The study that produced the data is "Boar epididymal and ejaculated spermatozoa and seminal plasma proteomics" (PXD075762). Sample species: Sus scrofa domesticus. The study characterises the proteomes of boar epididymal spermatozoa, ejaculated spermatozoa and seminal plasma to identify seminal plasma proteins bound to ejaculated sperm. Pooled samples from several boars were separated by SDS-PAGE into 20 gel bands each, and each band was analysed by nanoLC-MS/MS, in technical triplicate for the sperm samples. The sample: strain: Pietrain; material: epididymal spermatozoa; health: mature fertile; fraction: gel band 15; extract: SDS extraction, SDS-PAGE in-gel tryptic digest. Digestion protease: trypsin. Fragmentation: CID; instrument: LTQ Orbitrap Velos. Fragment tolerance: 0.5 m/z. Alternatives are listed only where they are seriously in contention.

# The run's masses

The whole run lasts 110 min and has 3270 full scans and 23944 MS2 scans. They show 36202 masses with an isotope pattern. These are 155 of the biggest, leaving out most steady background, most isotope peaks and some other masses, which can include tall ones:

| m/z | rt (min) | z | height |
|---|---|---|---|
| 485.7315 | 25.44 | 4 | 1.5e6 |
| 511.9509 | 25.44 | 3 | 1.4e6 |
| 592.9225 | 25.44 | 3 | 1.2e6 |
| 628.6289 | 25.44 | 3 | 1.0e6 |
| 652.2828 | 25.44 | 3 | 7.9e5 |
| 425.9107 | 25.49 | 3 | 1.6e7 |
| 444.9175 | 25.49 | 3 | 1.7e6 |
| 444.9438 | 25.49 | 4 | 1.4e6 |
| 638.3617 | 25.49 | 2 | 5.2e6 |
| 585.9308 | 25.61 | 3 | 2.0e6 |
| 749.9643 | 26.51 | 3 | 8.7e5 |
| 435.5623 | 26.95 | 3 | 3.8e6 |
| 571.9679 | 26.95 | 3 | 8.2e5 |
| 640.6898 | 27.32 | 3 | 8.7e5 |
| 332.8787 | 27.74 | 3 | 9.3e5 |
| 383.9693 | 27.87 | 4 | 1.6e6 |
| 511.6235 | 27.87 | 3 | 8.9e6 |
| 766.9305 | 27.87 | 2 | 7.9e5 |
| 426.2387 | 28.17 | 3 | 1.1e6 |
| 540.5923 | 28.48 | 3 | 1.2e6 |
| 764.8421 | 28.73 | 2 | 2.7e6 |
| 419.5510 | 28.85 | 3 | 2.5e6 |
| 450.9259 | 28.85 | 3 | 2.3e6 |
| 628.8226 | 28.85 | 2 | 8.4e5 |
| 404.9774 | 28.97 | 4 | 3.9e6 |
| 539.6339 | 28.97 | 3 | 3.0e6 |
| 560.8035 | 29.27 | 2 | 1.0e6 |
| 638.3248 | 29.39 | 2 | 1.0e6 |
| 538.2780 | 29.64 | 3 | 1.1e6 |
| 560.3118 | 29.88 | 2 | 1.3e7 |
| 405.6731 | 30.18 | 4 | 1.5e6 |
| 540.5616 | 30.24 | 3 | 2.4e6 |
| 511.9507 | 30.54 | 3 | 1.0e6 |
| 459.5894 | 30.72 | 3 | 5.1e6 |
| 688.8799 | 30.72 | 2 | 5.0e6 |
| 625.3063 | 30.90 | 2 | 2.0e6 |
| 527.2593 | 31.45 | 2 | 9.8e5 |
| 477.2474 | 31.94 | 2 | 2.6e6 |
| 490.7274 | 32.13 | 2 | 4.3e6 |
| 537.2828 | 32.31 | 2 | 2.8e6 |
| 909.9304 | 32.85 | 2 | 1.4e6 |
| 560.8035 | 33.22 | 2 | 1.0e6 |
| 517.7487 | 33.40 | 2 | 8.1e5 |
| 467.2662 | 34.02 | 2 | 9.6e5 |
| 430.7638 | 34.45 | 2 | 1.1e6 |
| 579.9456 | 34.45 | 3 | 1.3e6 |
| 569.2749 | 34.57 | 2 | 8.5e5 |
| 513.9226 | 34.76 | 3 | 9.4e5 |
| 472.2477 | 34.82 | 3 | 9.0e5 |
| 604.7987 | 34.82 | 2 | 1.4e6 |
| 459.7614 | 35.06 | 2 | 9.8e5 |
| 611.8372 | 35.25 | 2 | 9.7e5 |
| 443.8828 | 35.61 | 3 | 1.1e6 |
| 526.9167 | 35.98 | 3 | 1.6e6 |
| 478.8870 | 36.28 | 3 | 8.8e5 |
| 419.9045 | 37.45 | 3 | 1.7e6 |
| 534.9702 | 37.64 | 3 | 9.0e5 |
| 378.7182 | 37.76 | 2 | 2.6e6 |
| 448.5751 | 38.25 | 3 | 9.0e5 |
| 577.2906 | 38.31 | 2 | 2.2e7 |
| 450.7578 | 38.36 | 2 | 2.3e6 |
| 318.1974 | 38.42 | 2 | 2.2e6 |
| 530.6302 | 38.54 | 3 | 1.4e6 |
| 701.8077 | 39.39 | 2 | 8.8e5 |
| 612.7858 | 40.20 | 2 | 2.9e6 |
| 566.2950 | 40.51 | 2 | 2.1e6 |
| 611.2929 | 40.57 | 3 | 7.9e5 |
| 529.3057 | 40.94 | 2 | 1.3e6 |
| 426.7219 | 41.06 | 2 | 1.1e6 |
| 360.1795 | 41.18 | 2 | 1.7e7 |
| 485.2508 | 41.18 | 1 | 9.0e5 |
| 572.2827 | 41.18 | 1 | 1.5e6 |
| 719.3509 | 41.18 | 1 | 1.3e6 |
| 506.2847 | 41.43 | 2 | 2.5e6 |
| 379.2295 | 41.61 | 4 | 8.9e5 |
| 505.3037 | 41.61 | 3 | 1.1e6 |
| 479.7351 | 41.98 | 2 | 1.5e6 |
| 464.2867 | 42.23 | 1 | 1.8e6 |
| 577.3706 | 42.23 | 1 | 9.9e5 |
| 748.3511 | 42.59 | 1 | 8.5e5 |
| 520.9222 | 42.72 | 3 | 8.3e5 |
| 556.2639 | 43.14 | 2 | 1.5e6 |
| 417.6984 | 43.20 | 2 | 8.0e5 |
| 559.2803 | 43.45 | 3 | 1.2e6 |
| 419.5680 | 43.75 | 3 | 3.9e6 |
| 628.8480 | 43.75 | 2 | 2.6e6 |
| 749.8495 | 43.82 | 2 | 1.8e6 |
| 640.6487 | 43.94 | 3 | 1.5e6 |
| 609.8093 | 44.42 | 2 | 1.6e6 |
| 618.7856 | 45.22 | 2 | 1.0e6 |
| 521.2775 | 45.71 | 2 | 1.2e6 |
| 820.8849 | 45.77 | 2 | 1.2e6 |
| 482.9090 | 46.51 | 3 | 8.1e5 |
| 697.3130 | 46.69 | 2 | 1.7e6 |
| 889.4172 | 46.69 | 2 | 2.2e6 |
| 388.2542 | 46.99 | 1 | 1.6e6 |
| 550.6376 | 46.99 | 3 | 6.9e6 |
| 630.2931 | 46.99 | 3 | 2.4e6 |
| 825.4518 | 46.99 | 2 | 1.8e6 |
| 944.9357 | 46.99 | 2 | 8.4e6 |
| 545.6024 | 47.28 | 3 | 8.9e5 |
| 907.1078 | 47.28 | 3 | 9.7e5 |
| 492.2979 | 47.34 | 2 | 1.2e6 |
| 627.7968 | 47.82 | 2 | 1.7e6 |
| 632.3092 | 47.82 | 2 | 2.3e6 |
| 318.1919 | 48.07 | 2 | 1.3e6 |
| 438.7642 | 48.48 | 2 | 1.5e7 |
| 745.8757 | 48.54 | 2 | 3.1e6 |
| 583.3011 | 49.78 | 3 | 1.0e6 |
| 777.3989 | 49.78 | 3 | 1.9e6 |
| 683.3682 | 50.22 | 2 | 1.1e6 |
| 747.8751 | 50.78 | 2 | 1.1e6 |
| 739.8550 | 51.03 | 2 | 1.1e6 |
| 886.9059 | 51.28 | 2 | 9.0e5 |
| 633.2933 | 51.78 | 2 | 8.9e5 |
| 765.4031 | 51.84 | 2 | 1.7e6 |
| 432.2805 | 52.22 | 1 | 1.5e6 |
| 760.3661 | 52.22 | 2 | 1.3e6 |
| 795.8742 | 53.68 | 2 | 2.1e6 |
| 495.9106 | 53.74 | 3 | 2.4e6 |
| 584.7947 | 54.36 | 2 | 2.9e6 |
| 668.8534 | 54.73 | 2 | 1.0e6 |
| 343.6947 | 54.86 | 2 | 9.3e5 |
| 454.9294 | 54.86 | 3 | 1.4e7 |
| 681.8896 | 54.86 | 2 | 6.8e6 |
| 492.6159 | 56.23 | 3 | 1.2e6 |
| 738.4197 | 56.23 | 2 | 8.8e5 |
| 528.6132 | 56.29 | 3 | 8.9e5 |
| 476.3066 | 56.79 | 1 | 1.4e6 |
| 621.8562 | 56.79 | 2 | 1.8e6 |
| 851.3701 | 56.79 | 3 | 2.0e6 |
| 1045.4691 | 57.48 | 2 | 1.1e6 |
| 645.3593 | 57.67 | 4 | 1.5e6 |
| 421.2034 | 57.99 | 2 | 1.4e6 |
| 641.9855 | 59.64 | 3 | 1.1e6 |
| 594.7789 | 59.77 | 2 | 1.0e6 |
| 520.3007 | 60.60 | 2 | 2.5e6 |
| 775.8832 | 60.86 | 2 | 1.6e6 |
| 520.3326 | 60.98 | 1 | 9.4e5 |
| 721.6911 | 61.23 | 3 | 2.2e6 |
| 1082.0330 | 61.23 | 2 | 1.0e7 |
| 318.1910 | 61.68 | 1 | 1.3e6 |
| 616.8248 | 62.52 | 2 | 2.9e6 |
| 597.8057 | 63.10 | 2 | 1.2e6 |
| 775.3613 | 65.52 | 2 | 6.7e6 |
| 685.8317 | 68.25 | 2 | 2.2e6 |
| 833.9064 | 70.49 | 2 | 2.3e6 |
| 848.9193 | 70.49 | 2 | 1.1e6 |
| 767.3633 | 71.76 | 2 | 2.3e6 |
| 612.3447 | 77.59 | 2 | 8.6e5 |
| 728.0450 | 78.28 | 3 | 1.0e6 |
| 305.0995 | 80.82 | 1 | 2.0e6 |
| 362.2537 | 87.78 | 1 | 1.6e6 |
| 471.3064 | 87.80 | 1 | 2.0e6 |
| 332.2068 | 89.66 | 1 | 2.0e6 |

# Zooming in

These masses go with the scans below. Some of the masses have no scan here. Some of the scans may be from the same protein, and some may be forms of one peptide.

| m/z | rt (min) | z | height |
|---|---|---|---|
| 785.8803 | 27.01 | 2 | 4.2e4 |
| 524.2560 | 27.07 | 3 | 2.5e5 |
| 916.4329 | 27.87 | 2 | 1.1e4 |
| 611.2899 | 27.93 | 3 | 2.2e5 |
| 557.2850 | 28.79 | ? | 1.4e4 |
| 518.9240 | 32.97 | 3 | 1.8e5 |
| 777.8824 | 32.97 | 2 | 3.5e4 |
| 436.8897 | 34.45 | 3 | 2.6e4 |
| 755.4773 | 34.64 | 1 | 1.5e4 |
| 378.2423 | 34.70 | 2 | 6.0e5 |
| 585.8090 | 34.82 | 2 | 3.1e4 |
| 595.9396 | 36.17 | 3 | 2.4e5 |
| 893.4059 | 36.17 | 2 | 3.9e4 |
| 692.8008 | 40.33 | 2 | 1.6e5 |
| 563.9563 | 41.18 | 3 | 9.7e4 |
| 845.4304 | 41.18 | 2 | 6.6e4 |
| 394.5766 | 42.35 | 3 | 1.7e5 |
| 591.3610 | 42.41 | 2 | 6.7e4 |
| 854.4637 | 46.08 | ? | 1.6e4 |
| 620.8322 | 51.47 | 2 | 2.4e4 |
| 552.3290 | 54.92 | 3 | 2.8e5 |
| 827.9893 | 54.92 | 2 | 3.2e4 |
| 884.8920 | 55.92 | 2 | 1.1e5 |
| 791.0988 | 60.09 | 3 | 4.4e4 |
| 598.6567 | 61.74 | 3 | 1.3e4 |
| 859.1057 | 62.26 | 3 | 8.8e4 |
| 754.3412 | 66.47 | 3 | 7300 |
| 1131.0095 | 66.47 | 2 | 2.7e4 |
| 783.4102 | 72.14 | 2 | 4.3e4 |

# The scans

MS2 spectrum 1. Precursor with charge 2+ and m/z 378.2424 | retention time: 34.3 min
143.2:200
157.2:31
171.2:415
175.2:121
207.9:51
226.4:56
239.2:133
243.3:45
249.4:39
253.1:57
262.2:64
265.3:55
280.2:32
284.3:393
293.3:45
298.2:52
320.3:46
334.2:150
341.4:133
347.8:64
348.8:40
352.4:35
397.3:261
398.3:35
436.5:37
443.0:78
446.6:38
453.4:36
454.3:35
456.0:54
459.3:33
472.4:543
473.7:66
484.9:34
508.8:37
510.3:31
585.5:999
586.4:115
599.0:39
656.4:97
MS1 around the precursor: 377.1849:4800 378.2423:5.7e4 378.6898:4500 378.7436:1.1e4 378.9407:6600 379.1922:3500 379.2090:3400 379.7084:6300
Peptide matches:
* VALIPSR, probability 98%
From: IZUMO family member 2 (A0A4X1VXH7)
What each peak is: y5 (585.5) | y4 (472.4) | b2 (171.2) | b3 (284.3) | b4 (397.3) | a2 (143.2) | y1 (175.2) | y5 iso1 (586.4) | y6 (656.4) | y2 (262.2) | y5++ (293.3) | b4 iso1 (398.3) | y1-H2O (157.2)

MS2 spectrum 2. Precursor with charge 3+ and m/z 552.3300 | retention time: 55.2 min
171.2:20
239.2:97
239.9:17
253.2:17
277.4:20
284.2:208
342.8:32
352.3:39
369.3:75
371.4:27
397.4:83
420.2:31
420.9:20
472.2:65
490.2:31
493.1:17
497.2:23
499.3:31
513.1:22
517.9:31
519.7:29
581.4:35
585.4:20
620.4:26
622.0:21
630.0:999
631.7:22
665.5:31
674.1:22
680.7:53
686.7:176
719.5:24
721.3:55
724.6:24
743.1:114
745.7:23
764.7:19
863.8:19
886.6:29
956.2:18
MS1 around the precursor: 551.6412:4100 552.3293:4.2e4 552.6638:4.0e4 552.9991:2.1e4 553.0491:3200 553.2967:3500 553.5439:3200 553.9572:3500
Relative to scan 1, the neutral mass is about 899.50 Da heavier. The peaks in common include that scan's b2, b3 and b4. Moved by the same mass, divided by the ion's charge: that scan's y5++ to 743.1 (y12++ here).
Peptide matches:
* VALIPSRFQVQQLR, probability 90%
From: IZUMO family member 2 (A0A4X1VXH7)
What each peak is: y10++ (630.0) | b3 (284.2) | y11++ (686.7) | y12++ (743.1) | b4 (397.4) | b11++ (620.4) | b7-H2O (719.5) | b2 (171.2)

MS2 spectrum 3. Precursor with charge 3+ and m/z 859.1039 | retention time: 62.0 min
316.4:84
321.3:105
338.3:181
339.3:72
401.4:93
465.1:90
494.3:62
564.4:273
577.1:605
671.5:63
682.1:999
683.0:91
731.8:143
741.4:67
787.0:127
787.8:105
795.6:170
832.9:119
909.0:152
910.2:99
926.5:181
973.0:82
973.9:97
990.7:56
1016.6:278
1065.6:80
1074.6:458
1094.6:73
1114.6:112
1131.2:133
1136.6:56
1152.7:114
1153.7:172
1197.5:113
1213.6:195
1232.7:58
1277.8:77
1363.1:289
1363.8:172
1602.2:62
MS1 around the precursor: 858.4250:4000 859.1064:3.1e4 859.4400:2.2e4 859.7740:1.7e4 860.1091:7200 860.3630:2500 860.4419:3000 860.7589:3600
Peptide matches:
* ISDIDSQVQQVPLPESFKPEYR, probability 99%
From: Sperm equatorial segment protein 1 (SPESP1, A0A8D1HK53)
What each peak is: y11++ (682.1) | y9++ (577.1) | y17++ (1016.6) | y4 (564.4) | b11 (1213.6) | y7 (926.5) | y2 (338.3) | y13++ (795.6) | y15++ (909.0) | y12++ (731.8) | y9 (1152.7) | b10 (1114.6) | y2-NH3 (321.3) | b6++ or b3 (316.4) | y16++ (973.0) | b7-H2O (741.4)

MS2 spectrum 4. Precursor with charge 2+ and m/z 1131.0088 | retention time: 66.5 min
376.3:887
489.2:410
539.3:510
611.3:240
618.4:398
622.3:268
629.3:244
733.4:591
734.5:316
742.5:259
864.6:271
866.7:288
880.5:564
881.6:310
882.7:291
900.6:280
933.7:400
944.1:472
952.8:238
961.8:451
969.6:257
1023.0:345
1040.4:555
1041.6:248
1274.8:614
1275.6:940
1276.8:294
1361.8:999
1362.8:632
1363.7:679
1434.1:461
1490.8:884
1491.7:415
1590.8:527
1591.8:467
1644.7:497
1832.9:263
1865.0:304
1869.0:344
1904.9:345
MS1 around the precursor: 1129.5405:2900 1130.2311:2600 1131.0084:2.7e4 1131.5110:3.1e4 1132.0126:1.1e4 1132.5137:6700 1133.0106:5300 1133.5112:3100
Peptide matches:
* NLIGGESTGASFSC[Carbamidomethyl]FDEINSR, probability 90%
From: Disintegrin and metalloproteinase domain-containing protein 5-like (A0A5G2QTR7)
What each peak is: y11 (1361.8) | y3 (376.3) | b14-H2O (1363.7) | y11 iso1 (1362.8) | y10 (1274.8) | y6 (733.4) | y7 (880.5) | y8 (1040.4) | y14 (1590.8) | y14 iso1 (1591.8) | y4 (489.2) | y5 (618.4) | y6 iso1 (734.5) | y7 iso1 (881.6) | b10 (900.6) | b11-H2O (969.6) | y8 iso1 (1041.6)

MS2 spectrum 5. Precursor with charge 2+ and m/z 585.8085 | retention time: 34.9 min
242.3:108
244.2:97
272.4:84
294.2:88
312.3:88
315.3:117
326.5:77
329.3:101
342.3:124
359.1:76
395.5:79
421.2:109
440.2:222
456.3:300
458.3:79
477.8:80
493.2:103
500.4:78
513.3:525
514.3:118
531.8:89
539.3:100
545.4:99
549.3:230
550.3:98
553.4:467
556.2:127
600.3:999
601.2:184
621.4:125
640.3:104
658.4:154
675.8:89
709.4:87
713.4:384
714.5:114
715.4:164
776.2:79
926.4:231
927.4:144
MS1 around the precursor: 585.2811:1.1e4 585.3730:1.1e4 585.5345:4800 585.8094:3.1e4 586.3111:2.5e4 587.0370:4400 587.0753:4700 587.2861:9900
Peptide matches:
* ESLQISGPSPR, probability 99%
From: Theg spermatid protein like (A0A8D1WFC4)
What each peak is: y6 (600.3) | y5 (513.3) | b5-H2O (553.4) | y7 (713.4) | y4 (456.3) | b4-H2O (440.2) | y6 iso1 (601.2) | b7 (715.4) | b6 (658.4) | y3-NH3 (342.3) | y5 iso1 (514.3) | y7 iso1 (714.5) | y8++ (421.2) | b6-H2O (640.3) | b3-H2O (312.3) | y9++ (477.8) | b4 (458.3) | y3 (359.1)

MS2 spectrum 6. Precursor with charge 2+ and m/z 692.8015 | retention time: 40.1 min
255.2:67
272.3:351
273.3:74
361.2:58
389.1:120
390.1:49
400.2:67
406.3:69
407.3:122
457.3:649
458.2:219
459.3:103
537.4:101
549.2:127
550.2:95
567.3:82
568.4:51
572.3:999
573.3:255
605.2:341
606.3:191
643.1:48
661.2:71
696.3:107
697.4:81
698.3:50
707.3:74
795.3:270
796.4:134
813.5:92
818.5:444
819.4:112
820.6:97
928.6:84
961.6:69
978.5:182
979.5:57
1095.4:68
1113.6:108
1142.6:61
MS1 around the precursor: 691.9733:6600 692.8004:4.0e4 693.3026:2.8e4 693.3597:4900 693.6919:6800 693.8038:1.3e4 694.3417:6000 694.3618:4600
Peptide matches:
* ENYC[Carbamidomethyl]FVDGQPR, probability 99%
From: IZUMO family member 2 (A0A4X1VXH7)
What each peak is: y5 (572.3) | y4 (457.3) | y7 (818.5) | y2 (272.3) | b6-H2O (795.3) | y5 iso1 (573.3) | y4 iso1 (458.2) | y8 (978.5) | b4-H2O (549.2) | b3 (407.3) | y7 iso1 (819.4) | b9 (1113.6) | b5-H2O (696.3) | b6 (813.5) | b7 (928.6) | b4 (567.3) | y8-NH3 (961.6) | b9-H2O (1095.4) | y3 (400.2) | y2-NH3 (255.2) | y8 iso1 (979.5)

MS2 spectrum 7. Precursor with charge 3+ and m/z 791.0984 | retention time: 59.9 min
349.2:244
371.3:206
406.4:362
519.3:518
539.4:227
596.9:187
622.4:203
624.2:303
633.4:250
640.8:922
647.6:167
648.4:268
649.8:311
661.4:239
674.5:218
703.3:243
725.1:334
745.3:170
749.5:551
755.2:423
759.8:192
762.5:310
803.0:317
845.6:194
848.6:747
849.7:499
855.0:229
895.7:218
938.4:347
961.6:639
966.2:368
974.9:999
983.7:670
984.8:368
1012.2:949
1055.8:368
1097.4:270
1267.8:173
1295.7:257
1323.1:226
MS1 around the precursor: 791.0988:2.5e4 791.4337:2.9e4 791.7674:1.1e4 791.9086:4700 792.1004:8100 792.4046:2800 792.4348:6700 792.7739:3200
Peptide matches:
* LQVSPQKDVTNSLLVTELGSSR, probability 90%
From: Inositol monophosphatase 1 (IMPA1, O77591)
What each peak is: b19++ (1012.2) | y8 (848.6) | b18++ (983.7) | y9 (961.6) | y7 (749.5) | y5 (519.3) | y8 iso1 (849.7) | b20++ (1055.8) | y4 (406.4) | b12++ (649.8) | b14++ (762.5) | y6 (648.4) | y3 (349.2) | b11-H2O++ (596.9)

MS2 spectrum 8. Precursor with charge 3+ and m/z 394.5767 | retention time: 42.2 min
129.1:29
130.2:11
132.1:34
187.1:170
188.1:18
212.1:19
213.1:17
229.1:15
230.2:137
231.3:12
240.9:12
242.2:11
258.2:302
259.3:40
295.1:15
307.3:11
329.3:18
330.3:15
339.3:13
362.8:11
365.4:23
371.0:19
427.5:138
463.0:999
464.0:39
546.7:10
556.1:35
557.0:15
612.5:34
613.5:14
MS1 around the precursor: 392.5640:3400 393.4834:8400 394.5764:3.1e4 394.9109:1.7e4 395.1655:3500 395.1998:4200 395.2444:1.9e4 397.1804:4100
Peptide matches:
* AWAIKPQVLR, probability 99%
From: Lipocalin 12 (A0A4X1SD83)
What each peak is: y8++ (463.0) | b2 (258.2) | y7++ (427.5) | a2 (230.2) | y9++ (556.1) | y5 (612.5) | y5 iso1 (613.5)

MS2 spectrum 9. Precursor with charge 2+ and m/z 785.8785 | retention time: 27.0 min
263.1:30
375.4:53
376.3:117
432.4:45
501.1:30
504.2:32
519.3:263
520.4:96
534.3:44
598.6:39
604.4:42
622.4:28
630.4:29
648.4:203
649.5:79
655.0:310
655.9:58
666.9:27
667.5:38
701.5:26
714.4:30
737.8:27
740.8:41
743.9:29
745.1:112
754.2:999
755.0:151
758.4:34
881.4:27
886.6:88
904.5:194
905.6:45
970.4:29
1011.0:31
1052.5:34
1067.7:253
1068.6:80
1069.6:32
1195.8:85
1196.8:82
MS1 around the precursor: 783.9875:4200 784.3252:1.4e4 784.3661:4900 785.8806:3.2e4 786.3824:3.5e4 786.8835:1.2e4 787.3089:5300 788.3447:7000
Peptide matches:
* M[Oxidation]DLQYQKESGSLR, probability 99%
From: IZUMO family member 2 (A0A4X1VXH7)
What each peak is: y11++ (655.0) | y5 (519.3) | y9 (1067.7) | y6 (648.4) | y8 (904.5) | b3 (376.3) | y5 iso1 (520.4) | y8-H2O (886.6) | y10 (1195.8) | y9 iso1 (1068.6) | y3 (375.4) | y4 (432.4) | y10++ (598.6) | b5 (667.5) | b8 (1052.5) | y7-H2O (758.4) | b4 (504.2) | b2 (263.1) | y6-H2O (630.4)

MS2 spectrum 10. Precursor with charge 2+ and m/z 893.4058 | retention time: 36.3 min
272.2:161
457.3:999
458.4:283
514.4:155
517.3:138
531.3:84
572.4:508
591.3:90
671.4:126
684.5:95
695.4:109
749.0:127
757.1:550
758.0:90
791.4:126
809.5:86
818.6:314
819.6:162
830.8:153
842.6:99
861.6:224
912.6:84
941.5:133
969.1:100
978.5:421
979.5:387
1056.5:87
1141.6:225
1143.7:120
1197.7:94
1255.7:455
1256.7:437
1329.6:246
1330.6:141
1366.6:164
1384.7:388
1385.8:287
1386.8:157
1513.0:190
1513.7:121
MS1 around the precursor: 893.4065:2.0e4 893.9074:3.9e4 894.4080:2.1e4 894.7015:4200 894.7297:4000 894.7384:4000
Compared with scan 6, this peptide measures about 401.21 Da heavier. Recurring here: that scan's y2, y4, y5, y7 and y8. Moved by the same mass: that scan's b7 to 1329.6 (b10 here).
Peptide matches:
* C[Carbamidomethyl]IKENYC[Carbamidomethyl]FVDGQPR, probability 99%
From: IZUMO family member 2 (A0A4X1VXH7)
What each peak is: y4 (457.3) | y12++ (757.1) | y5 (572.4) | y10 (1255.7) | y10 iso1 (1256.7) | y8 (978.5) | y11 (1384.7) | y7 (818.6) | y11 iso1 (1385.8) | y4 iso1 (458.4) | b10 (1329.6) | y9 (1141.6) | y11-H2O (1366.6) | y7 iso1 (819.6) | y2 (272.2) | b4-NH3 (514.4) | b10 iso1 (1330.6) | b6-NH3 (791.4) | y6 (671.4) | b9-NH3 (1197.7) | b4 (531.3)

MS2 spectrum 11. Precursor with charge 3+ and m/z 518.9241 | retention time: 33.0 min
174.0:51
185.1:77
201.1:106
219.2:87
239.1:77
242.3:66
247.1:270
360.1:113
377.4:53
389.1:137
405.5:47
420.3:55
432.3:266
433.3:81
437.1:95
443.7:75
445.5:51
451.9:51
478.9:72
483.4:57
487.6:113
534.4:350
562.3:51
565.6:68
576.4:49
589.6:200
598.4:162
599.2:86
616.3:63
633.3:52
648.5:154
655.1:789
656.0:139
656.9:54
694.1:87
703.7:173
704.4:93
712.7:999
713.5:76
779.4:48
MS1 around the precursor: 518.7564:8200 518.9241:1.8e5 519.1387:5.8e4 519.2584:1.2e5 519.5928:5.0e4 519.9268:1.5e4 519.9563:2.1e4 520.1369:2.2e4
Relative to scan 9, the neutral mass is about 15.99 Da lighter. Recurring here: scan 9's y4, y6, y10++ and y11++. Moved by the same mass: that scan's b2 to 247.1, b3 to 360.1.
Peptide matches:
* MDLQYQKESGSLR, probability 99%
From: IZUMO family member 2 (A0A4X1VXH7)
What each peak is: y12++ (712.7) | y11++ (655.1) | y9++ (534.4) | b2 (247.1) | y4 (432.3) | y10++ (598.4) | y6 (648.5) | y7++ (389.1) | b3 (360.1) | y11+++ (437.1) | a2 (219.2) | y4 iso1 (433.3) | b5-H2O (633.3) | b9++ (562.3) | b6 (779.4)

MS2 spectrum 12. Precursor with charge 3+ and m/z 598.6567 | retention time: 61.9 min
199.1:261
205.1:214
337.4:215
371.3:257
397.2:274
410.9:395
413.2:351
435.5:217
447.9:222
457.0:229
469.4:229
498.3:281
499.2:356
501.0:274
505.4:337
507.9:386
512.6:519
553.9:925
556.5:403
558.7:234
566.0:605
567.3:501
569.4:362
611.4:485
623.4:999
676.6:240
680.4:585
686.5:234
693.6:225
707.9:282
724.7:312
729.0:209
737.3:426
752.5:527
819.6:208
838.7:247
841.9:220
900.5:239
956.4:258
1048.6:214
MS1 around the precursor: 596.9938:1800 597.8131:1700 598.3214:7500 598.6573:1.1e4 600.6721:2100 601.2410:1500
Peptide matches:
* ARAQALLLGM[Oxidation]EGPFFR isolated at M+1, probability 99%
From: IZUMO family member 2 (A0A4X1VXH7)
What each peak is: y5 (623.4) | y6 (752.5) | b10-H2O++ (512.6) | b6 (611.4) | b7 (724.7) | b5 (498.3) | y8 (956.4) | y3 (469.4) | b9++ (447.9) | b8-H2O (819.6)

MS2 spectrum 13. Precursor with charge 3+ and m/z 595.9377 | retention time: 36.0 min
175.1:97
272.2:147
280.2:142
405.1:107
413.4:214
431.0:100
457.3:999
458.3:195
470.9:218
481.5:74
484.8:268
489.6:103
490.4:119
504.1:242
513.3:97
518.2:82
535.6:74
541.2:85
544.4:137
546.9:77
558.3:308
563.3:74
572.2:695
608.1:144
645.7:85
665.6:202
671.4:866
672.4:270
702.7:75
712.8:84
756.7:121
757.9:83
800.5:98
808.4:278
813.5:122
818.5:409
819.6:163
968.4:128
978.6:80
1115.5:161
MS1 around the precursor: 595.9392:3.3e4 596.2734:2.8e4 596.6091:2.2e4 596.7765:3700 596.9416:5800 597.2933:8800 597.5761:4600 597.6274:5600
The same neutral mass as scan 10, at another charge and at about the same time. Recurring here: scan 10's y2, y4, y5, y6, y7, y8 and y12++.
Peptide matches:
* C[Carbamidomethyl]IKENYC[Carbamidomethyl]FVDGQPR, probability 99%
From: IZUMO family member 2 (A0A4X1VXH7)
What each peak is: y4 (457.3) | y6 (671.4) | y5 (572.2) | y7 (818.5) | b8++ (558.3) | b6 (808.4) | y6 iso1 (672.4) | b7++ (484.8) | b10++ (665.6) | y4 iso1 (458.3) | y7 iso1 (819.6) | b8 (1115.5) | y2 (272.2) | b9++ (608.1) | b7 (968.4) | y13++ (813.5) | y12++ (756.7) | y8++ (489.6) | b4-H2O (513.3) | y1 (175.1) | y8 (978.6) | y8-NH3++ (481.5)

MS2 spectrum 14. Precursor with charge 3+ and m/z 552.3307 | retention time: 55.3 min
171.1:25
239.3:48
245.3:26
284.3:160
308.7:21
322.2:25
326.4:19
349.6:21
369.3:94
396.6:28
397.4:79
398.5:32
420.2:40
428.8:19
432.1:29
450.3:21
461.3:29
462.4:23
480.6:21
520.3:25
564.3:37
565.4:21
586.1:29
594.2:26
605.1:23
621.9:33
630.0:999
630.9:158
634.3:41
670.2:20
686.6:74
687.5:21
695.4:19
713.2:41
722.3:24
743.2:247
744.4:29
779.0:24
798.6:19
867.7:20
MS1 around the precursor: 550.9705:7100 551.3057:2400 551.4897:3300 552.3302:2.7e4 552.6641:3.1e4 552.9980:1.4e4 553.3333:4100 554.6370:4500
Same precursor as scan 2 and at about the same time. Shared peaks include scan 2's b2, b3, b4, y10++, y11++ and y12++.
Peptide matches:
* VALIPSRFQVQQLR, probability 90%
From: IZUMO family member 2 (A0A4X1VXH7)
What each peak is: y10++ (630.0) | y12++ (743.2) | b3 (284.3) | b7++ or a4 (369.3) | b4 (397.4) | y11++ (686.6) | b2 (171.1)

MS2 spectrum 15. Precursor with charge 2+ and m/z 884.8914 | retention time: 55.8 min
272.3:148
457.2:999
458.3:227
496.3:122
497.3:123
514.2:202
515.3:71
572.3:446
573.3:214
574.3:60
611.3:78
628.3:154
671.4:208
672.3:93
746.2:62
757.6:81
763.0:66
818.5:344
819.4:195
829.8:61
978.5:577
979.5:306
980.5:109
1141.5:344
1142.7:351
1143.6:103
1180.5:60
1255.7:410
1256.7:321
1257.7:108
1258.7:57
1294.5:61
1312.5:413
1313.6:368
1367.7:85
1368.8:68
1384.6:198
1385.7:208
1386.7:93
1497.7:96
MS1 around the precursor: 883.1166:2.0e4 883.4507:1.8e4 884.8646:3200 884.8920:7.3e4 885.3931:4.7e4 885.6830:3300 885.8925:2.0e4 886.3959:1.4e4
Relative to scan 13, the neutral mass is about 17.02 Da lighter. The peaks in common include scan 13's y2, y4, y5, y6, y7 and y8.
Peptide matches:
* C[Pyro-carbamidomethyl]IKENYC[Carbamidomethyl]FVDGQPR, probability 70%
From: IZUMO family member 2 (A0A4X1VXH7), if the peptide is right
What each peak is: y4 (457.2) | y8 (978.5) | y5 (572.3) | b10 (1312.5) | y10 (1255.7) | b10 iso1 (1313.6) | y9 (1141.5) | y7 (818.5) | y10 iso1 (1256.7) | y8 iso1 (979.5) | y4 iso1 (458.3) | y5 iso1 (573.3) | y6 (671.4) | y11 iso1 (1385.7) | b4 (514.2) | y11 (1384.6) | y7 iso1 (819.4) | b5 (628.3) | y2 (272.3) | b4-NH3 (497.3) | b4-H2O (496.3) | b12 (1497.7) | y6 iso1 (672.3) | y11-NH3 (1367.7) | b5-NH3 (611.3) | b4 iso1 (515.3) | y11-NH3 iso1 (1368.8) | b10-H2O (1294.5) | b9-NH3 (1180.5)

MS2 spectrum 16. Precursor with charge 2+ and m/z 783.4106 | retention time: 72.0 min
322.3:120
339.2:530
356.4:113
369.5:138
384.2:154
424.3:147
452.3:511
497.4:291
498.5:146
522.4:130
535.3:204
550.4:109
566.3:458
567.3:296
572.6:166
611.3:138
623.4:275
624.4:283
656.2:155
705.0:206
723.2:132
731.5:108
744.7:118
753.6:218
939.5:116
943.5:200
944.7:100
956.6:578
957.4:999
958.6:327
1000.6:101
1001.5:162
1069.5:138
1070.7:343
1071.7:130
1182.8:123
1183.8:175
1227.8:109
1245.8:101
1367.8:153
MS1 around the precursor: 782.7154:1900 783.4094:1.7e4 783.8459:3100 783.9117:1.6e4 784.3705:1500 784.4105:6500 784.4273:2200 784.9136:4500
Peptide matches:
* AQALLLGM[Oxidation]EGPFFR, probability 90%
From: IZUMO family member 2 (A0A4X1VXH7)
What each peak is: y8 (956.6) | y3-NH3 (452.3) | y4 (566.3) | b5 (497.4) | y5 (623.4) | y9++ (535.3) | b9 (943.5) | b4 (384.2) | y9 (1069.5) | y10 (1182.8) | y2 (322.3) | y8-NH3 (939.5) | a4 (356.4) | b12-NH3 (1227.8) | b10 (1000.6) | b9 iso1 (944.7)

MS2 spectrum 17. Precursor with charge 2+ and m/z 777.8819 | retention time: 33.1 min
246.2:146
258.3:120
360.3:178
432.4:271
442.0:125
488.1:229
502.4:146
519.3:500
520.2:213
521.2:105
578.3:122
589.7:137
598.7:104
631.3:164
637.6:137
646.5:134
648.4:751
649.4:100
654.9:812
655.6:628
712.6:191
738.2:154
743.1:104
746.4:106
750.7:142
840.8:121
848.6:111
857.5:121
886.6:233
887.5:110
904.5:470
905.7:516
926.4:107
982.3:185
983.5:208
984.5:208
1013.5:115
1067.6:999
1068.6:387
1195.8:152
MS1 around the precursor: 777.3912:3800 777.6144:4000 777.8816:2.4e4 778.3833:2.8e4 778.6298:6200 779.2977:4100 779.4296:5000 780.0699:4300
The same neutral mass as scan 11, at another charge and at about the same time. Shared peaks include scan 11's b3, y4, y6, y11++ and y12++.
Peptide matches:
* MDLQYQKESGSLR, probability 99%
From: IZUMO family member 2 (A0A4X1VXH7)
What each peak is: y9 (1067.6) | y11++ (654.9) | y6 (648.4) | y5 (519.3) | y8 (904.5) | y9 iso1 (1068.6) | y4 (432.4) | y8-H2O (886.6) | b4 (488.1) | y5 iso1 (520.2) | y12++ (712.6) | b3 (360.3) | y6-NH3 (631.3) | y10 (1195.8) | y8-H2O iso1 (887.5) | y6 iso1 (649.4)

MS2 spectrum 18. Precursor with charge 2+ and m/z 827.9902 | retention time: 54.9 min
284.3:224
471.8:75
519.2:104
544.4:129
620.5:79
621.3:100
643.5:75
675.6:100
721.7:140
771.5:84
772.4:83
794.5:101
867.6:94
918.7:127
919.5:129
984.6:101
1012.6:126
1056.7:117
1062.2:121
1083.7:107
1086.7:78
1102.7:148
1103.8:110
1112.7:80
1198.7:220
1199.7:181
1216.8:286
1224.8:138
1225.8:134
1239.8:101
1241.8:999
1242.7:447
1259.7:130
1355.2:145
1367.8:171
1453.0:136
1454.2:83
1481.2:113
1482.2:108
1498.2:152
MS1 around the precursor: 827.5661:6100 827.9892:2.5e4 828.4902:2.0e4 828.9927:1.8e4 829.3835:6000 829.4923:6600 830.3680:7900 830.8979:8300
Peptide matches:
* VALIPSRFQVQQLR, probability 99%
From: IZUMO family member 2 (A0A4X1VXH7)
What each peak is: y10-NH3 (1241.8) | y10-NH3 iso1 (1242.7) | b3 (284.3) | b12 (1367.8) | a13 (1453.0) | y4 (544.4) | y7 (918.7) | b9 (1012.6) | b11 (1239.8) | b8-NH3 (867.6) | y6 (771.5) | b11++ (620.5) | y5 (643.5)

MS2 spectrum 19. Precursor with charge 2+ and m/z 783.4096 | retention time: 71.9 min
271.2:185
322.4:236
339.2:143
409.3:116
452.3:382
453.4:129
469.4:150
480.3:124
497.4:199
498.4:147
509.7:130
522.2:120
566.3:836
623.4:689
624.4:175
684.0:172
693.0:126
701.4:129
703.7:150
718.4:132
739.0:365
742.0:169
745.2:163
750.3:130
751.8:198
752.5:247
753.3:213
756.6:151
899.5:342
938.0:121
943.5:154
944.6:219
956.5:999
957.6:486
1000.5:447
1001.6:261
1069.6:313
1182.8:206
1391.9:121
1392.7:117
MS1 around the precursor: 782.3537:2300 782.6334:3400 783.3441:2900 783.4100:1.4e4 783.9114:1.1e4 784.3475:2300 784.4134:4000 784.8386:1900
Same precursor as scan 16 and at about the same time. Recurring here: that scan's b9, b10, y2, y4, y5, y8, y9 and y10.
Peptide matches:
* AQALLLGM[Oxidation]EGPFFR, probability 99%
From: IZUMO family member 2 (A0A4X1VXH7)
What each peak is: y8 (956.5) | y4 (566.3) | y5 (623.4) | y8 iso1 (957.6) | b10 (1000.5) | y3-NH3 (452.3) | y13-H2O++ (739.0) | y7 (899.5) | y9 (1069.6) | b10 iso1 (1001.6) | y6 (752.5) | y2 (322.4) | y10 (1182.8) | b5 (497.4) | b3 (271.2) | y5 iso1 (624.4) | y12++ (684.0) | b9 (943.5) | y3 or a5 (469.4) | y3-NH3 iso1 (453.4) | b5-NH3 (480.3) | b13 (1391.9) | b13 iso1 (1392.7)

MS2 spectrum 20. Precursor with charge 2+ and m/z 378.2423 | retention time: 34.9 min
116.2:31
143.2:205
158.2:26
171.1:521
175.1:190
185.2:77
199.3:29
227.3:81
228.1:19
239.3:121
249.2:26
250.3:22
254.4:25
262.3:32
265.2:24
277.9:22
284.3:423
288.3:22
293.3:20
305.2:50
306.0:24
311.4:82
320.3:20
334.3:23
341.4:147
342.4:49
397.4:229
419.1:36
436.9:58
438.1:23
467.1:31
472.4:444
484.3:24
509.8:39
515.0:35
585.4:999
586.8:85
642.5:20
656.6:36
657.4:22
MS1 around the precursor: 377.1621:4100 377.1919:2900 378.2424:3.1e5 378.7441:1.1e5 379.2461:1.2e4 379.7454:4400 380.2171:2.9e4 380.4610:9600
Same precursor as scan 1. The peaks in common include that scan's b2, b3, b4, y1, y2, y4, y5 and y6.
Peptide matches:
* VALIPSR, probability 95%
From: IZUMO family member 2 (A0A4X1VXH7)
What each peak is: y5 (585.4) | b2 (171.1) | y4 (472.4) | b3 (284.3) | b4 (397.4) | a2 (143.2) | y1 (175.1) | y3-H2O (341.4) | y6 (656.6) | y2 (262.3) | y1-NH3 (158.2)

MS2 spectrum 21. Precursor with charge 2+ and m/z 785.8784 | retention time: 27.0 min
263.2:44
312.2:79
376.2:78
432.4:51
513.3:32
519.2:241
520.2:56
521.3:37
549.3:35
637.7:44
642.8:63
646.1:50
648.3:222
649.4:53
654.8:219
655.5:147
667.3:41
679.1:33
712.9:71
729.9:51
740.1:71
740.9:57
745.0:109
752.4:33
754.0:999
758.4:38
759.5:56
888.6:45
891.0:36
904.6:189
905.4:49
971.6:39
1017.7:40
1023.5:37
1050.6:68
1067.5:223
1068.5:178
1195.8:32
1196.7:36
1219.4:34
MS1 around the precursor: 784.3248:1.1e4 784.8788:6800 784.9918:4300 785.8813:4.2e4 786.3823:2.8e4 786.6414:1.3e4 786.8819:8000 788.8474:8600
Same precursor as scan 9 and at about the same time. Recurring here: scan 9's b5, y4, y5, y6, y8, y9, y10 and y11++.
Peptide matches:
* M[Oxidation]DLQYQKESGSLR, probability 99%
From: IZUMO family member 2 (A0A4X1VXH7)
What each peak is: y5 (519.2) | y9 (1067.5) | y6 (648.3) | y11++ (654.8) | y8 (904.6) | y9 iso1 (1068.5) | b3 (376.2) | y9-NH3 (1050.6) | y7-NH3 (759.5) | y5 iso1 (520.2) | y4 (432.4) | b2 (263.2) | b5 (667.3) | y7-H2O (758.4) | b10 (1196.7) | y10 (1195.8)

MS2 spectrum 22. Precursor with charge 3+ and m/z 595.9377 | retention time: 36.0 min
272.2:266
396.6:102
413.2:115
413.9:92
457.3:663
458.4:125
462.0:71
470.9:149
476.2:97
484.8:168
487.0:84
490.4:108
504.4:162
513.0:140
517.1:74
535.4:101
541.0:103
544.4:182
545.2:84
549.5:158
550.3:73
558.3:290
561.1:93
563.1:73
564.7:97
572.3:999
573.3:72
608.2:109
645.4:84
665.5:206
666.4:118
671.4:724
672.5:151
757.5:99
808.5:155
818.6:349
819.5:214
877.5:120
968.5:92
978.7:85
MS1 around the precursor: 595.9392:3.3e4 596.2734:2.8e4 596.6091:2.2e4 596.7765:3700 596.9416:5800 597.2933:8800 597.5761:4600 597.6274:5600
Same precursor as scan 13 and at about the same time. The peaks in common include scan 13's b7++, b8++, b10++, y2, y4, y5, y6 and y7.
Peptide matches:
* C[Carbamidomethyl]IKENYC[Carbamidomethyl]FVDGQPR, probability 99%
From: IZUMO family member 2 (A0A4X1VXH7)
What each peak is: y5 (572.3) | y6 (671.4) | y4 (457.3) | y7 (818.6) | b8++ (558.3) | y2 (272.2) | y7 iso1 (819.5) | b10++ (665.5) | b7++ (484.8) | b8-H2O++ (549.5) | b6 (808.5) | y6 iso1 (672.5) | y4 iso1 (458.4) | b7 (968.5) | b5 (645.4) | y5 iso1 (573.3)

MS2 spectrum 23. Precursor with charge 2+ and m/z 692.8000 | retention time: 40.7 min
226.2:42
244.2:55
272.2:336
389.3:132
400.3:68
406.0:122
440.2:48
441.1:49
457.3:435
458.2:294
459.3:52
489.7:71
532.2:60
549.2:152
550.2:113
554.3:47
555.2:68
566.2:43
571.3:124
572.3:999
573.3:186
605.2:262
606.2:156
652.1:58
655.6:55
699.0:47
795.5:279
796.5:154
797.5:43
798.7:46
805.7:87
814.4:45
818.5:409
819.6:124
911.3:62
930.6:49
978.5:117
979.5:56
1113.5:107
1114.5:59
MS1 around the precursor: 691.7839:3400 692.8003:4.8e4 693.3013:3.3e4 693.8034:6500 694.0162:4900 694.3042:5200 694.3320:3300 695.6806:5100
Same precursor as scan 6. Recurring here: scan 6's b9, y2, y3, y4, y5, y7 and y8.
Peptide matches:
* ENYC[Carbamidomethyl]FVDGQPR, probability 99%
From: IZUMO family member 2 (A0A4X1VXH7)
What each peak is: y5 (572.3) | y4 (457.3) | y7 (818.5) | y2 (272.2) | b6-H2O (795.5) | y5 iso1 (573.3) | b6-H2O iso1 (796.5) | b4-H2O (549.2) | b3-H2O (389.3) | y7 iso1 (819.6) | y9++ (571.3) | y8 (978.5) | b9 (1113.5) | y8++ (489.7) | y5-NH3 (555.2) | y3 (400.3) | b7-NH3 (911.3) | b9 iso1 (1114.5) | y8 iso1 (979.5) | b2 (244.2) | y4-NH3 (440.2) | y5-H2O (554.3) | b2-H2O (226.2)

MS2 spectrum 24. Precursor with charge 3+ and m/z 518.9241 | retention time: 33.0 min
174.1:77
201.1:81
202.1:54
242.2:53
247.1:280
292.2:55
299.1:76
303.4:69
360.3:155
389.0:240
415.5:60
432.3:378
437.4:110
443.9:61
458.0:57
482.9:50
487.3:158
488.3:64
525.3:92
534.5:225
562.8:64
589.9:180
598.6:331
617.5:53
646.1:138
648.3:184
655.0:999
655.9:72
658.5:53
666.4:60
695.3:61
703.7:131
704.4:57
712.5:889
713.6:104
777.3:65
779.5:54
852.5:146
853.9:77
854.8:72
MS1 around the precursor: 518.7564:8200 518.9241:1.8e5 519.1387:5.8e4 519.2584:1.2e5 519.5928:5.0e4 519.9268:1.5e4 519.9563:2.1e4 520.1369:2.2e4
Same precursor as scan 11 and at about the same time. Shared peaks include scan 11's b6, y4, y6, y7++, y9++, y10++, y11++ and y12++.
Peptide matches:
* MDLQYQKESGSLR, probability 99%
From: IZUMO family member 2 (A0A4X1VXH7)
What each peak is: y11++ (655.0) | y12++ (712.5) | y4 (432.3) | y10++ (598.6) | b2 (247.1) | y7++ (389.0) | y9++ (534.5) | y6 (648.3) | b3 (360.3) | y11-H2O++ (646.1) | y9-H2O++ (525.3) | y8-H2O++ (443.9) | b6 (779.5)

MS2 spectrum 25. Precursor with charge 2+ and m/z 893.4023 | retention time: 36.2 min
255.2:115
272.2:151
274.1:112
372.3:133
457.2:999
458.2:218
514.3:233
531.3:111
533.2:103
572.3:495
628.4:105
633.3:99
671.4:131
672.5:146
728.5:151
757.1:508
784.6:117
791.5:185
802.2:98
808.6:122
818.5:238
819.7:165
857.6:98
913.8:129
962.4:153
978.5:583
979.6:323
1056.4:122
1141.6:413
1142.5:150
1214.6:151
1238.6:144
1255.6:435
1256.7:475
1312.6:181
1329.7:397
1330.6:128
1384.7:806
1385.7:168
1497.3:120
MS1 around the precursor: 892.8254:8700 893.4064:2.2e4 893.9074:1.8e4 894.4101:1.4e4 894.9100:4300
Same neutral mass as scan 13, in a different charge state and at about the same time. Recurring here: that scan's b6, y2, y4, y5, y6, y7, y8 and y12++.
Peptide matches:
* C[Carbamidomethyl]IKENYC[Carbamidomethyl]FVDGQPR, probability 99%
From: IZUMO family member 2 (A0A4X1VXH7)
What each peak is: y4 (457.2) | y11 (1384.7) | y8 (978.5) | y12++ (757.1) | y5 (572.3) | y10 (1255.6) | y9 (1141.6) | b10 (1329.7) | y8 iso1 (979.6) | y7 (818.5) | b4-NH3 (514.3) | y4 iso1 (458.2) | b6-NH3 (791.5) | b10-NH3 (1312.6) | y11 iso1 (1385.7) | y2 (272.2) | b9 (1214.6) | y9 iso1 (1142.5) | y10-NH3 (1238.6) | y6 (671.4) | b10 iso1 (1330.6) | b6 (808.6) | y2-NH3 (255.2) | b2 (274.1) | b4 (531.3) | b5-NH3 (628.4)

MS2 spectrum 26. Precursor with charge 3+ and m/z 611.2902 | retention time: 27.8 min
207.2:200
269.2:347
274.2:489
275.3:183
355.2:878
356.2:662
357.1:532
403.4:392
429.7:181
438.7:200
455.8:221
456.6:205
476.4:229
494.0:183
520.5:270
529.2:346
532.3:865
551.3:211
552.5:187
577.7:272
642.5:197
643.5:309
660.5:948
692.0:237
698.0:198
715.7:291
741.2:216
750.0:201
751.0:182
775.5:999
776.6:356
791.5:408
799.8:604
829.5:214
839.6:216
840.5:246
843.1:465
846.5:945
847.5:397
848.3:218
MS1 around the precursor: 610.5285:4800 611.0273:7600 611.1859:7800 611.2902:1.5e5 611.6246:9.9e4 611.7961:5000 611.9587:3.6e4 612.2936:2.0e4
Peptide matches:
* FSVVHSGGSQADQEEVR, probability 99%
From: Lipocalin 12 (A0A4X1SD83)
What each peak is: y6 (775.5) | y5 (660.5) | y7 (846.5) | y4 (532.3) | y15++ (799.8) | y2 (274.2) | y16++ (843.1) | y7 iso1 (847.5) | y3 (403.4) | y6 iso1 (776.6) | b11++ (529.2) | b14++ (715.7) | b11-H2O++ (520.5) | b9-H2O (840.5) | b16++ or y7-NH3 (829.5) | y14++ (750.0) | a2 (207.2) | b10++ (494.0) | b9++ (429.7)

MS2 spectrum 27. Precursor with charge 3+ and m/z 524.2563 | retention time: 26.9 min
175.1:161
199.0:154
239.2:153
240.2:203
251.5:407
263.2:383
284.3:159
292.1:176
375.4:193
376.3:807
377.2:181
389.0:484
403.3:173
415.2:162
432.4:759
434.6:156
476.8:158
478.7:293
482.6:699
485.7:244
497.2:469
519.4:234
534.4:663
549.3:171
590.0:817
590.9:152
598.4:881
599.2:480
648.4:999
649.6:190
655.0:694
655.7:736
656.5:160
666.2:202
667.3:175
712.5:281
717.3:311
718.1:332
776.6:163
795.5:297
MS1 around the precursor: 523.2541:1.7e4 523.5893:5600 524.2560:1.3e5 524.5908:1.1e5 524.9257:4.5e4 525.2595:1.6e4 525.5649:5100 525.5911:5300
The same neutral mass as scan 9, at another charge and at about the same time. Shared peaks include that scan's b2, b3, y3, y4, y5, y6, y10++ and y11++.
Peptide matches:
* M[Oxidation]DLQYQKESGSLR, probability 99%
From: IZUMO family member 2 (A0A4X1VXH7)
What each peak is: y6 (648.4) | y10++ (598.4) | b3 (376.3) | y4 (432.4) | y11++ (655.0) | y9++ (534.4) | y7++ (389.0) | b2 (263.2) | b6 (795.5) | y12++ (712.5) | y5 (519.4) | y3 (375.4) | y6 iso1 (649.6) | b3 iso1 (377.2) | y7 (776.6) | y1 (175.1)

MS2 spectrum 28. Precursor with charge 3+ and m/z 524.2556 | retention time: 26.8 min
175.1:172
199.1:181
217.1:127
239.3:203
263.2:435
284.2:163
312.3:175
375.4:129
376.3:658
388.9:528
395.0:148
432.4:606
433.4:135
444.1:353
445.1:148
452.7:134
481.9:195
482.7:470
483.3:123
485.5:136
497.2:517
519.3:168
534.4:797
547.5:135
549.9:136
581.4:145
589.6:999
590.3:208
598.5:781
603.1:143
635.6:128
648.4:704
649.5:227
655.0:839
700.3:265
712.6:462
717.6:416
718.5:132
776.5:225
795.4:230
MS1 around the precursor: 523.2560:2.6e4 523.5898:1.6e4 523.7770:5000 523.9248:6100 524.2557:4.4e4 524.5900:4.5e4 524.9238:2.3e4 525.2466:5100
The same precursor as scan 27 and at about the same time. Recurring here: that scan's y5, y6, y7, y7++, y9++, y10++, y11++ and y12++.
Peptide matches:
* M[Oxidation]DLQYQKESGSLR, probability 99%
From: IZUMO family member 2 (A0A4X1VXH7)
What each peak is: y11++ (655.0) | y9++ (534.4) | y10++ (598.5) | y6 (648.4) | b3 (376.3) | y4 (432.4) | y7++ (388.9) | y12++ (712.6) | b2 (263.2) | b6 (795.4) | y6 iso1 (649.5) | y7 (776.5) | y1 (175.1) | y5 (519.3) | y4 iso1 (433.4) | y8++ (452.7)

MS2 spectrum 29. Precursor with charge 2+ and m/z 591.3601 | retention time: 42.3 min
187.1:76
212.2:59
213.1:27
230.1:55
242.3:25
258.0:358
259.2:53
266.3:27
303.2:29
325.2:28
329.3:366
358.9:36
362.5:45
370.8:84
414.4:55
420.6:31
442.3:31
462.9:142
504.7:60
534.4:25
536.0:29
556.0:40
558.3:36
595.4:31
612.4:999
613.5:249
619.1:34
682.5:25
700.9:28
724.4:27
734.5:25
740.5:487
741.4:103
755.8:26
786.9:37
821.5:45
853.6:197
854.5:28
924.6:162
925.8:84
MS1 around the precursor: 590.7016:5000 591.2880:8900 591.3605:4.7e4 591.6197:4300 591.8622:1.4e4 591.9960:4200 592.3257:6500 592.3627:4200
Same neutral mass as scan 8, in a different charge state and at about the same time. Recurring here: that scan's b2, y5, y8++ and y9++.
Peptide matches:
* AWAIKPQVLR, probability 99%
From: Lipocalin 12 (A0A4X1SD83)
What each peak is: y5 (612.4) | y6 (740.5) | b3 (329.3) | b2 (258.0) | y5 iso1 (613.5) | y7 (853.6) | y8 (924.6) | y8++ (462.9) | y6 iso1 (741.4) | y8 iso1 (925.8) | y6++ (370.8) | a4 (414.4) | a2 (230.1) | y9++ (556.0) | b4 (442.3) | y5-NH3 (595.4) | y7 iso1 (854.5)

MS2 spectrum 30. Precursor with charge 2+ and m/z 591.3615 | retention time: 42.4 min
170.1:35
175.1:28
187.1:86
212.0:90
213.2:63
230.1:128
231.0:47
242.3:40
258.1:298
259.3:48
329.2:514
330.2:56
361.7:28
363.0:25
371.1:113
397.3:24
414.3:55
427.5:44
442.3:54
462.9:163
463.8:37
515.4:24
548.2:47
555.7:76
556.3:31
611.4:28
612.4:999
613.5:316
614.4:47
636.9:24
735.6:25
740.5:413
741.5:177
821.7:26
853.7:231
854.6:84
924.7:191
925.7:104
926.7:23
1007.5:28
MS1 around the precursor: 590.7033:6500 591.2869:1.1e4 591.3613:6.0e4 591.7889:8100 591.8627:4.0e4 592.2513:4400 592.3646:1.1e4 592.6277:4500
Same neutral mass as scan 8, in a different charge state and at about the same time. Recurring here: scan 8's b2, y5, y7++ and y8++.
Peptide matches:
* AWAIKPQVLR, probability 99%
From: Lipocalin 12 (A0A4X1SD83)
What each peak is: y5 (612.4) | b3 (329.2) | y6 (740.5) | y5 iso1 (613.5) | b2 (258.1) | y7 (853.7) | y8 (924.7) | y6 iso1 (741.5) | y8++ (462.9) | a2 (230.1) | y6++ (371.1) | y8 iso1 (925.7) | y7 iso1 (854.6) | a4 (414.3) | b4 (442.3) | y7++ (427.5) | b9 (1007.5) | y1 (175.1) | y4 (515.4)

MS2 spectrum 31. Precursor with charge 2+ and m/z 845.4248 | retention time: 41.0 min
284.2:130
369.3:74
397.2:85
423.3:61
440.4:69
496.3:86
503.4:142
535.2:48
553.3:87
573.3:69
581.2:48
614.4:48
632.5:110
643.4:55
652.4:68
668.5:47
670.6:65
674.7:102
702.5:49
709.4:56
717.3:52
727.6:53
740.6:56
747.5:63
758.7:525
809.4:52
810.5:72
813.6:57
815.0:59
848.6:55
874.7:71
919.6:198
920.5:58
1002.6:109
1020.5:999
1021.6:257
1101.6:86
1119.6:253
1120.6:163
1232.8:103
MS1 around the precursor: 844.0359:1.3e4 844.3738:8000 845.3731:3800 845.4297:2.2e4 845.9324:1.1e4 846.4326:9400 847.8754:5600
Peptide matches:
* SSPADLVTATDEKVEK, probability 90%
From: Inositol monophosphatase 1 (IMPA1, O77591)
What each peak is: y9 (1020.5) | y14++ (758.7) | y9 iso1 (1021.6) | y10 (1119.6) | y8 (919.6) | y10 iso1 (1120.6) | y4 (503.4) | y5 (632.5) | y9-H2O (1002.6) | y11 (1232.8) | y12++ (674.7) | b6-H2O (553.3) | y10-H2O (1101.6) | b5-H2O (440.4) | b7-H2O (652.4) | b7 (670.6) | y6 (747.5) | y8 iso1 (920.5) | y7 (848.6) | y5-H2O (614.4)

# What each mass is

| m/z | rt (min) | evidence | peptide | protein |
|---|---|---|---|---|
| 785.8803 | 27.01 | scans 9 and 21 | M[Oxidation]DLQYQKESGSLR | IZUMO family member 2 (A0A4X1VXH7) |
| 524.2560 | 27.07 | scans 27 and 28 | M[Oxidation]DLQYQKESGSLR | IZUMO family member 2 (A0A4X1VXH7) |
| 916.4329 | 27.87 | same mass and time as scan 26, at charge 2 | FSVVHSGGSQADQEEVR | Lipocalin 12 (A0A4X1SD83) |
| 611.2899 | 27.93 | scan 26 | FSVVHSGGSQADQEEVR | Lipocalin 12 (A0A4X1SD83) |
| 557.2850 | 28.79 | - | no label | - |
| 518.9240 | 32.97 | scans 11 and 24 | MDLQYQKESGSLR | IZUMO family member 2 (A0A4X1VXH7) |
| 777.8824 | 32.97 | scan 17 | MDLQYQKESGSLR | IZUMO family member 2 (A0A4X1VXH7) |
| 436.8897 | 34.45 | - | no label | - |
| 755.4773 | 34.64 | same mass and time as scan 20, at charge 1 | VALIPSR | IZUMO family member 2 (A0A4X1VXH7) |
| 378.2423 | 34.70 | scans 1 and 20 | VALIPSR | IZUMO family member 2 (A0A4X1VXH7) |
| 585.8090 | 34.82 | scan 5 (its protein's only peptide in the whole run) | ESLQISGPSPR | Theg spermatid protein like (A0A8D1WFC4) (rests on one peptide) |
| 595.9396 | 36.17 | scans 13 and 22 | C[Carbamidomethyl]IKENYC[Carbamidomethyl]FVDGQPR | IZUMO family member 2 (A0A4X1VXH7) |
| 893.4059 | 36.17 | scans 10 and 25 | C[Carbamidomethyl]IKENYC[Carbamidomethyl]FVDGQPR | IZUMO family member 2 (A0A4X1VXH7) |
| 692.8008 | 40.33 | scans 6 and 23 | ENYC[Carbamidomethyl]FVDGQPR | IZUMO family member 2 (A0A4X1VXH7) |
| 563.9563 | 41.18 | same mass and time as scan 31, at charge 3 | SSPADLVTATDEKVEK | IMPA1 |
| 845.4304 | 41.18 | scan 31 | SSPADLVTATDEKVEK | IMPA1 |
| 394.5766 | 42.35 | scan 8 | AWAIKPQVLR | Lipocalin 12 (A0A4X1SD83) |
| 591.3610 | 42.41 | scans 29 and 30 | AWAIKPQVLR | Lipocalin 12 (A0A4X1SD83) |
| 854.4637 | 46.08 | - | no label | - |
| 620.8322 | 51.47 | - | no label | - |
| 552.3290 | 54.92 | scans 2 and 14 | VALIPSRFQVQQLR | IZUMO family member 2 (A0A4X1VXH7) |
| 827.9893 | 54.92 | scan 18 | VALIPSRFQVQQLR | IZUMO family member 2 (A0A4X1VXH7) |
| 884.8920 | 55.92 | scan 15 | C[Pyro-carbamidomethyl]IKENYC[Carbamidomethyl]FVDGQPR (uncertain) | IZUMO family member 2 (A0A4X1VXH7), if the peptide is right |
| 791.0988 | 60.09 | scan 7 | LQVSPQKDVTNSLLVTELGSSR | IMPA1 |
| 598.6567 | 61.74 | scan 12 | ARAQALLLGM[Oxidation]EGPFFR isolated at M+1 | IZUMO family member 2 (A0A4X1VXH7) |
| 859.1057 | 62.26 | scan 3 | ISDIDSQVQQVPLPESFKPEYR | SPESP1 |
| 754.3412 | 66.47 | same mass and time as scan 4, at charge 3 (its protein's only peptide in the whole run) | NLIGGESTGASFSC[Carbamidomethyl]FDEINSR | Disintegrin and metalloproteinase domain-containing protein 5-like (A0A5G2QTR7) (rests on one peptide) |
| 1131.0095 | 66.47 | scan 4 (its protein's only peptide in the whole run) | NLIGGESTGASFSC[Carbamidomethyl]FDEINSR | Disintegrin and metalloproteinase domain-containing protein 5-like (A0A5G2QTR7) (rests on one peptide) |
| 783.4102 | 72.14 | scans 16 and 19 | AQALLLGM[Oxidation]EGPFFR | IZUMO family member 2 (A0A4X1VXH7) |

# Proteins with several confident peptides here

- Scans 1, 2, 6, 9, 10, 11, 12, 13, 14, 16, 17, 18, 19, 20, 21, 22, 23, 24, 25, 27 and 28: 7 peptides of IZUMO family member 2 (A0A4X1VXH7). These scans cover residues 37-66 and 158-184 of its 221 residues. Scan 15 may belong here too.
- Scans 7 and 31: 2 peptides of Inositol monophosphatase 1 (IMPA1, O77591). These scans cover residues 37-52 and 146-167 of its 277 residues.
- Scans 8, 26, 29 and 30: 2 peptides of Lipocalin 12 (A0A4X1SD83). These scans cover residues 104-120 and 152-161 of its 192 residues.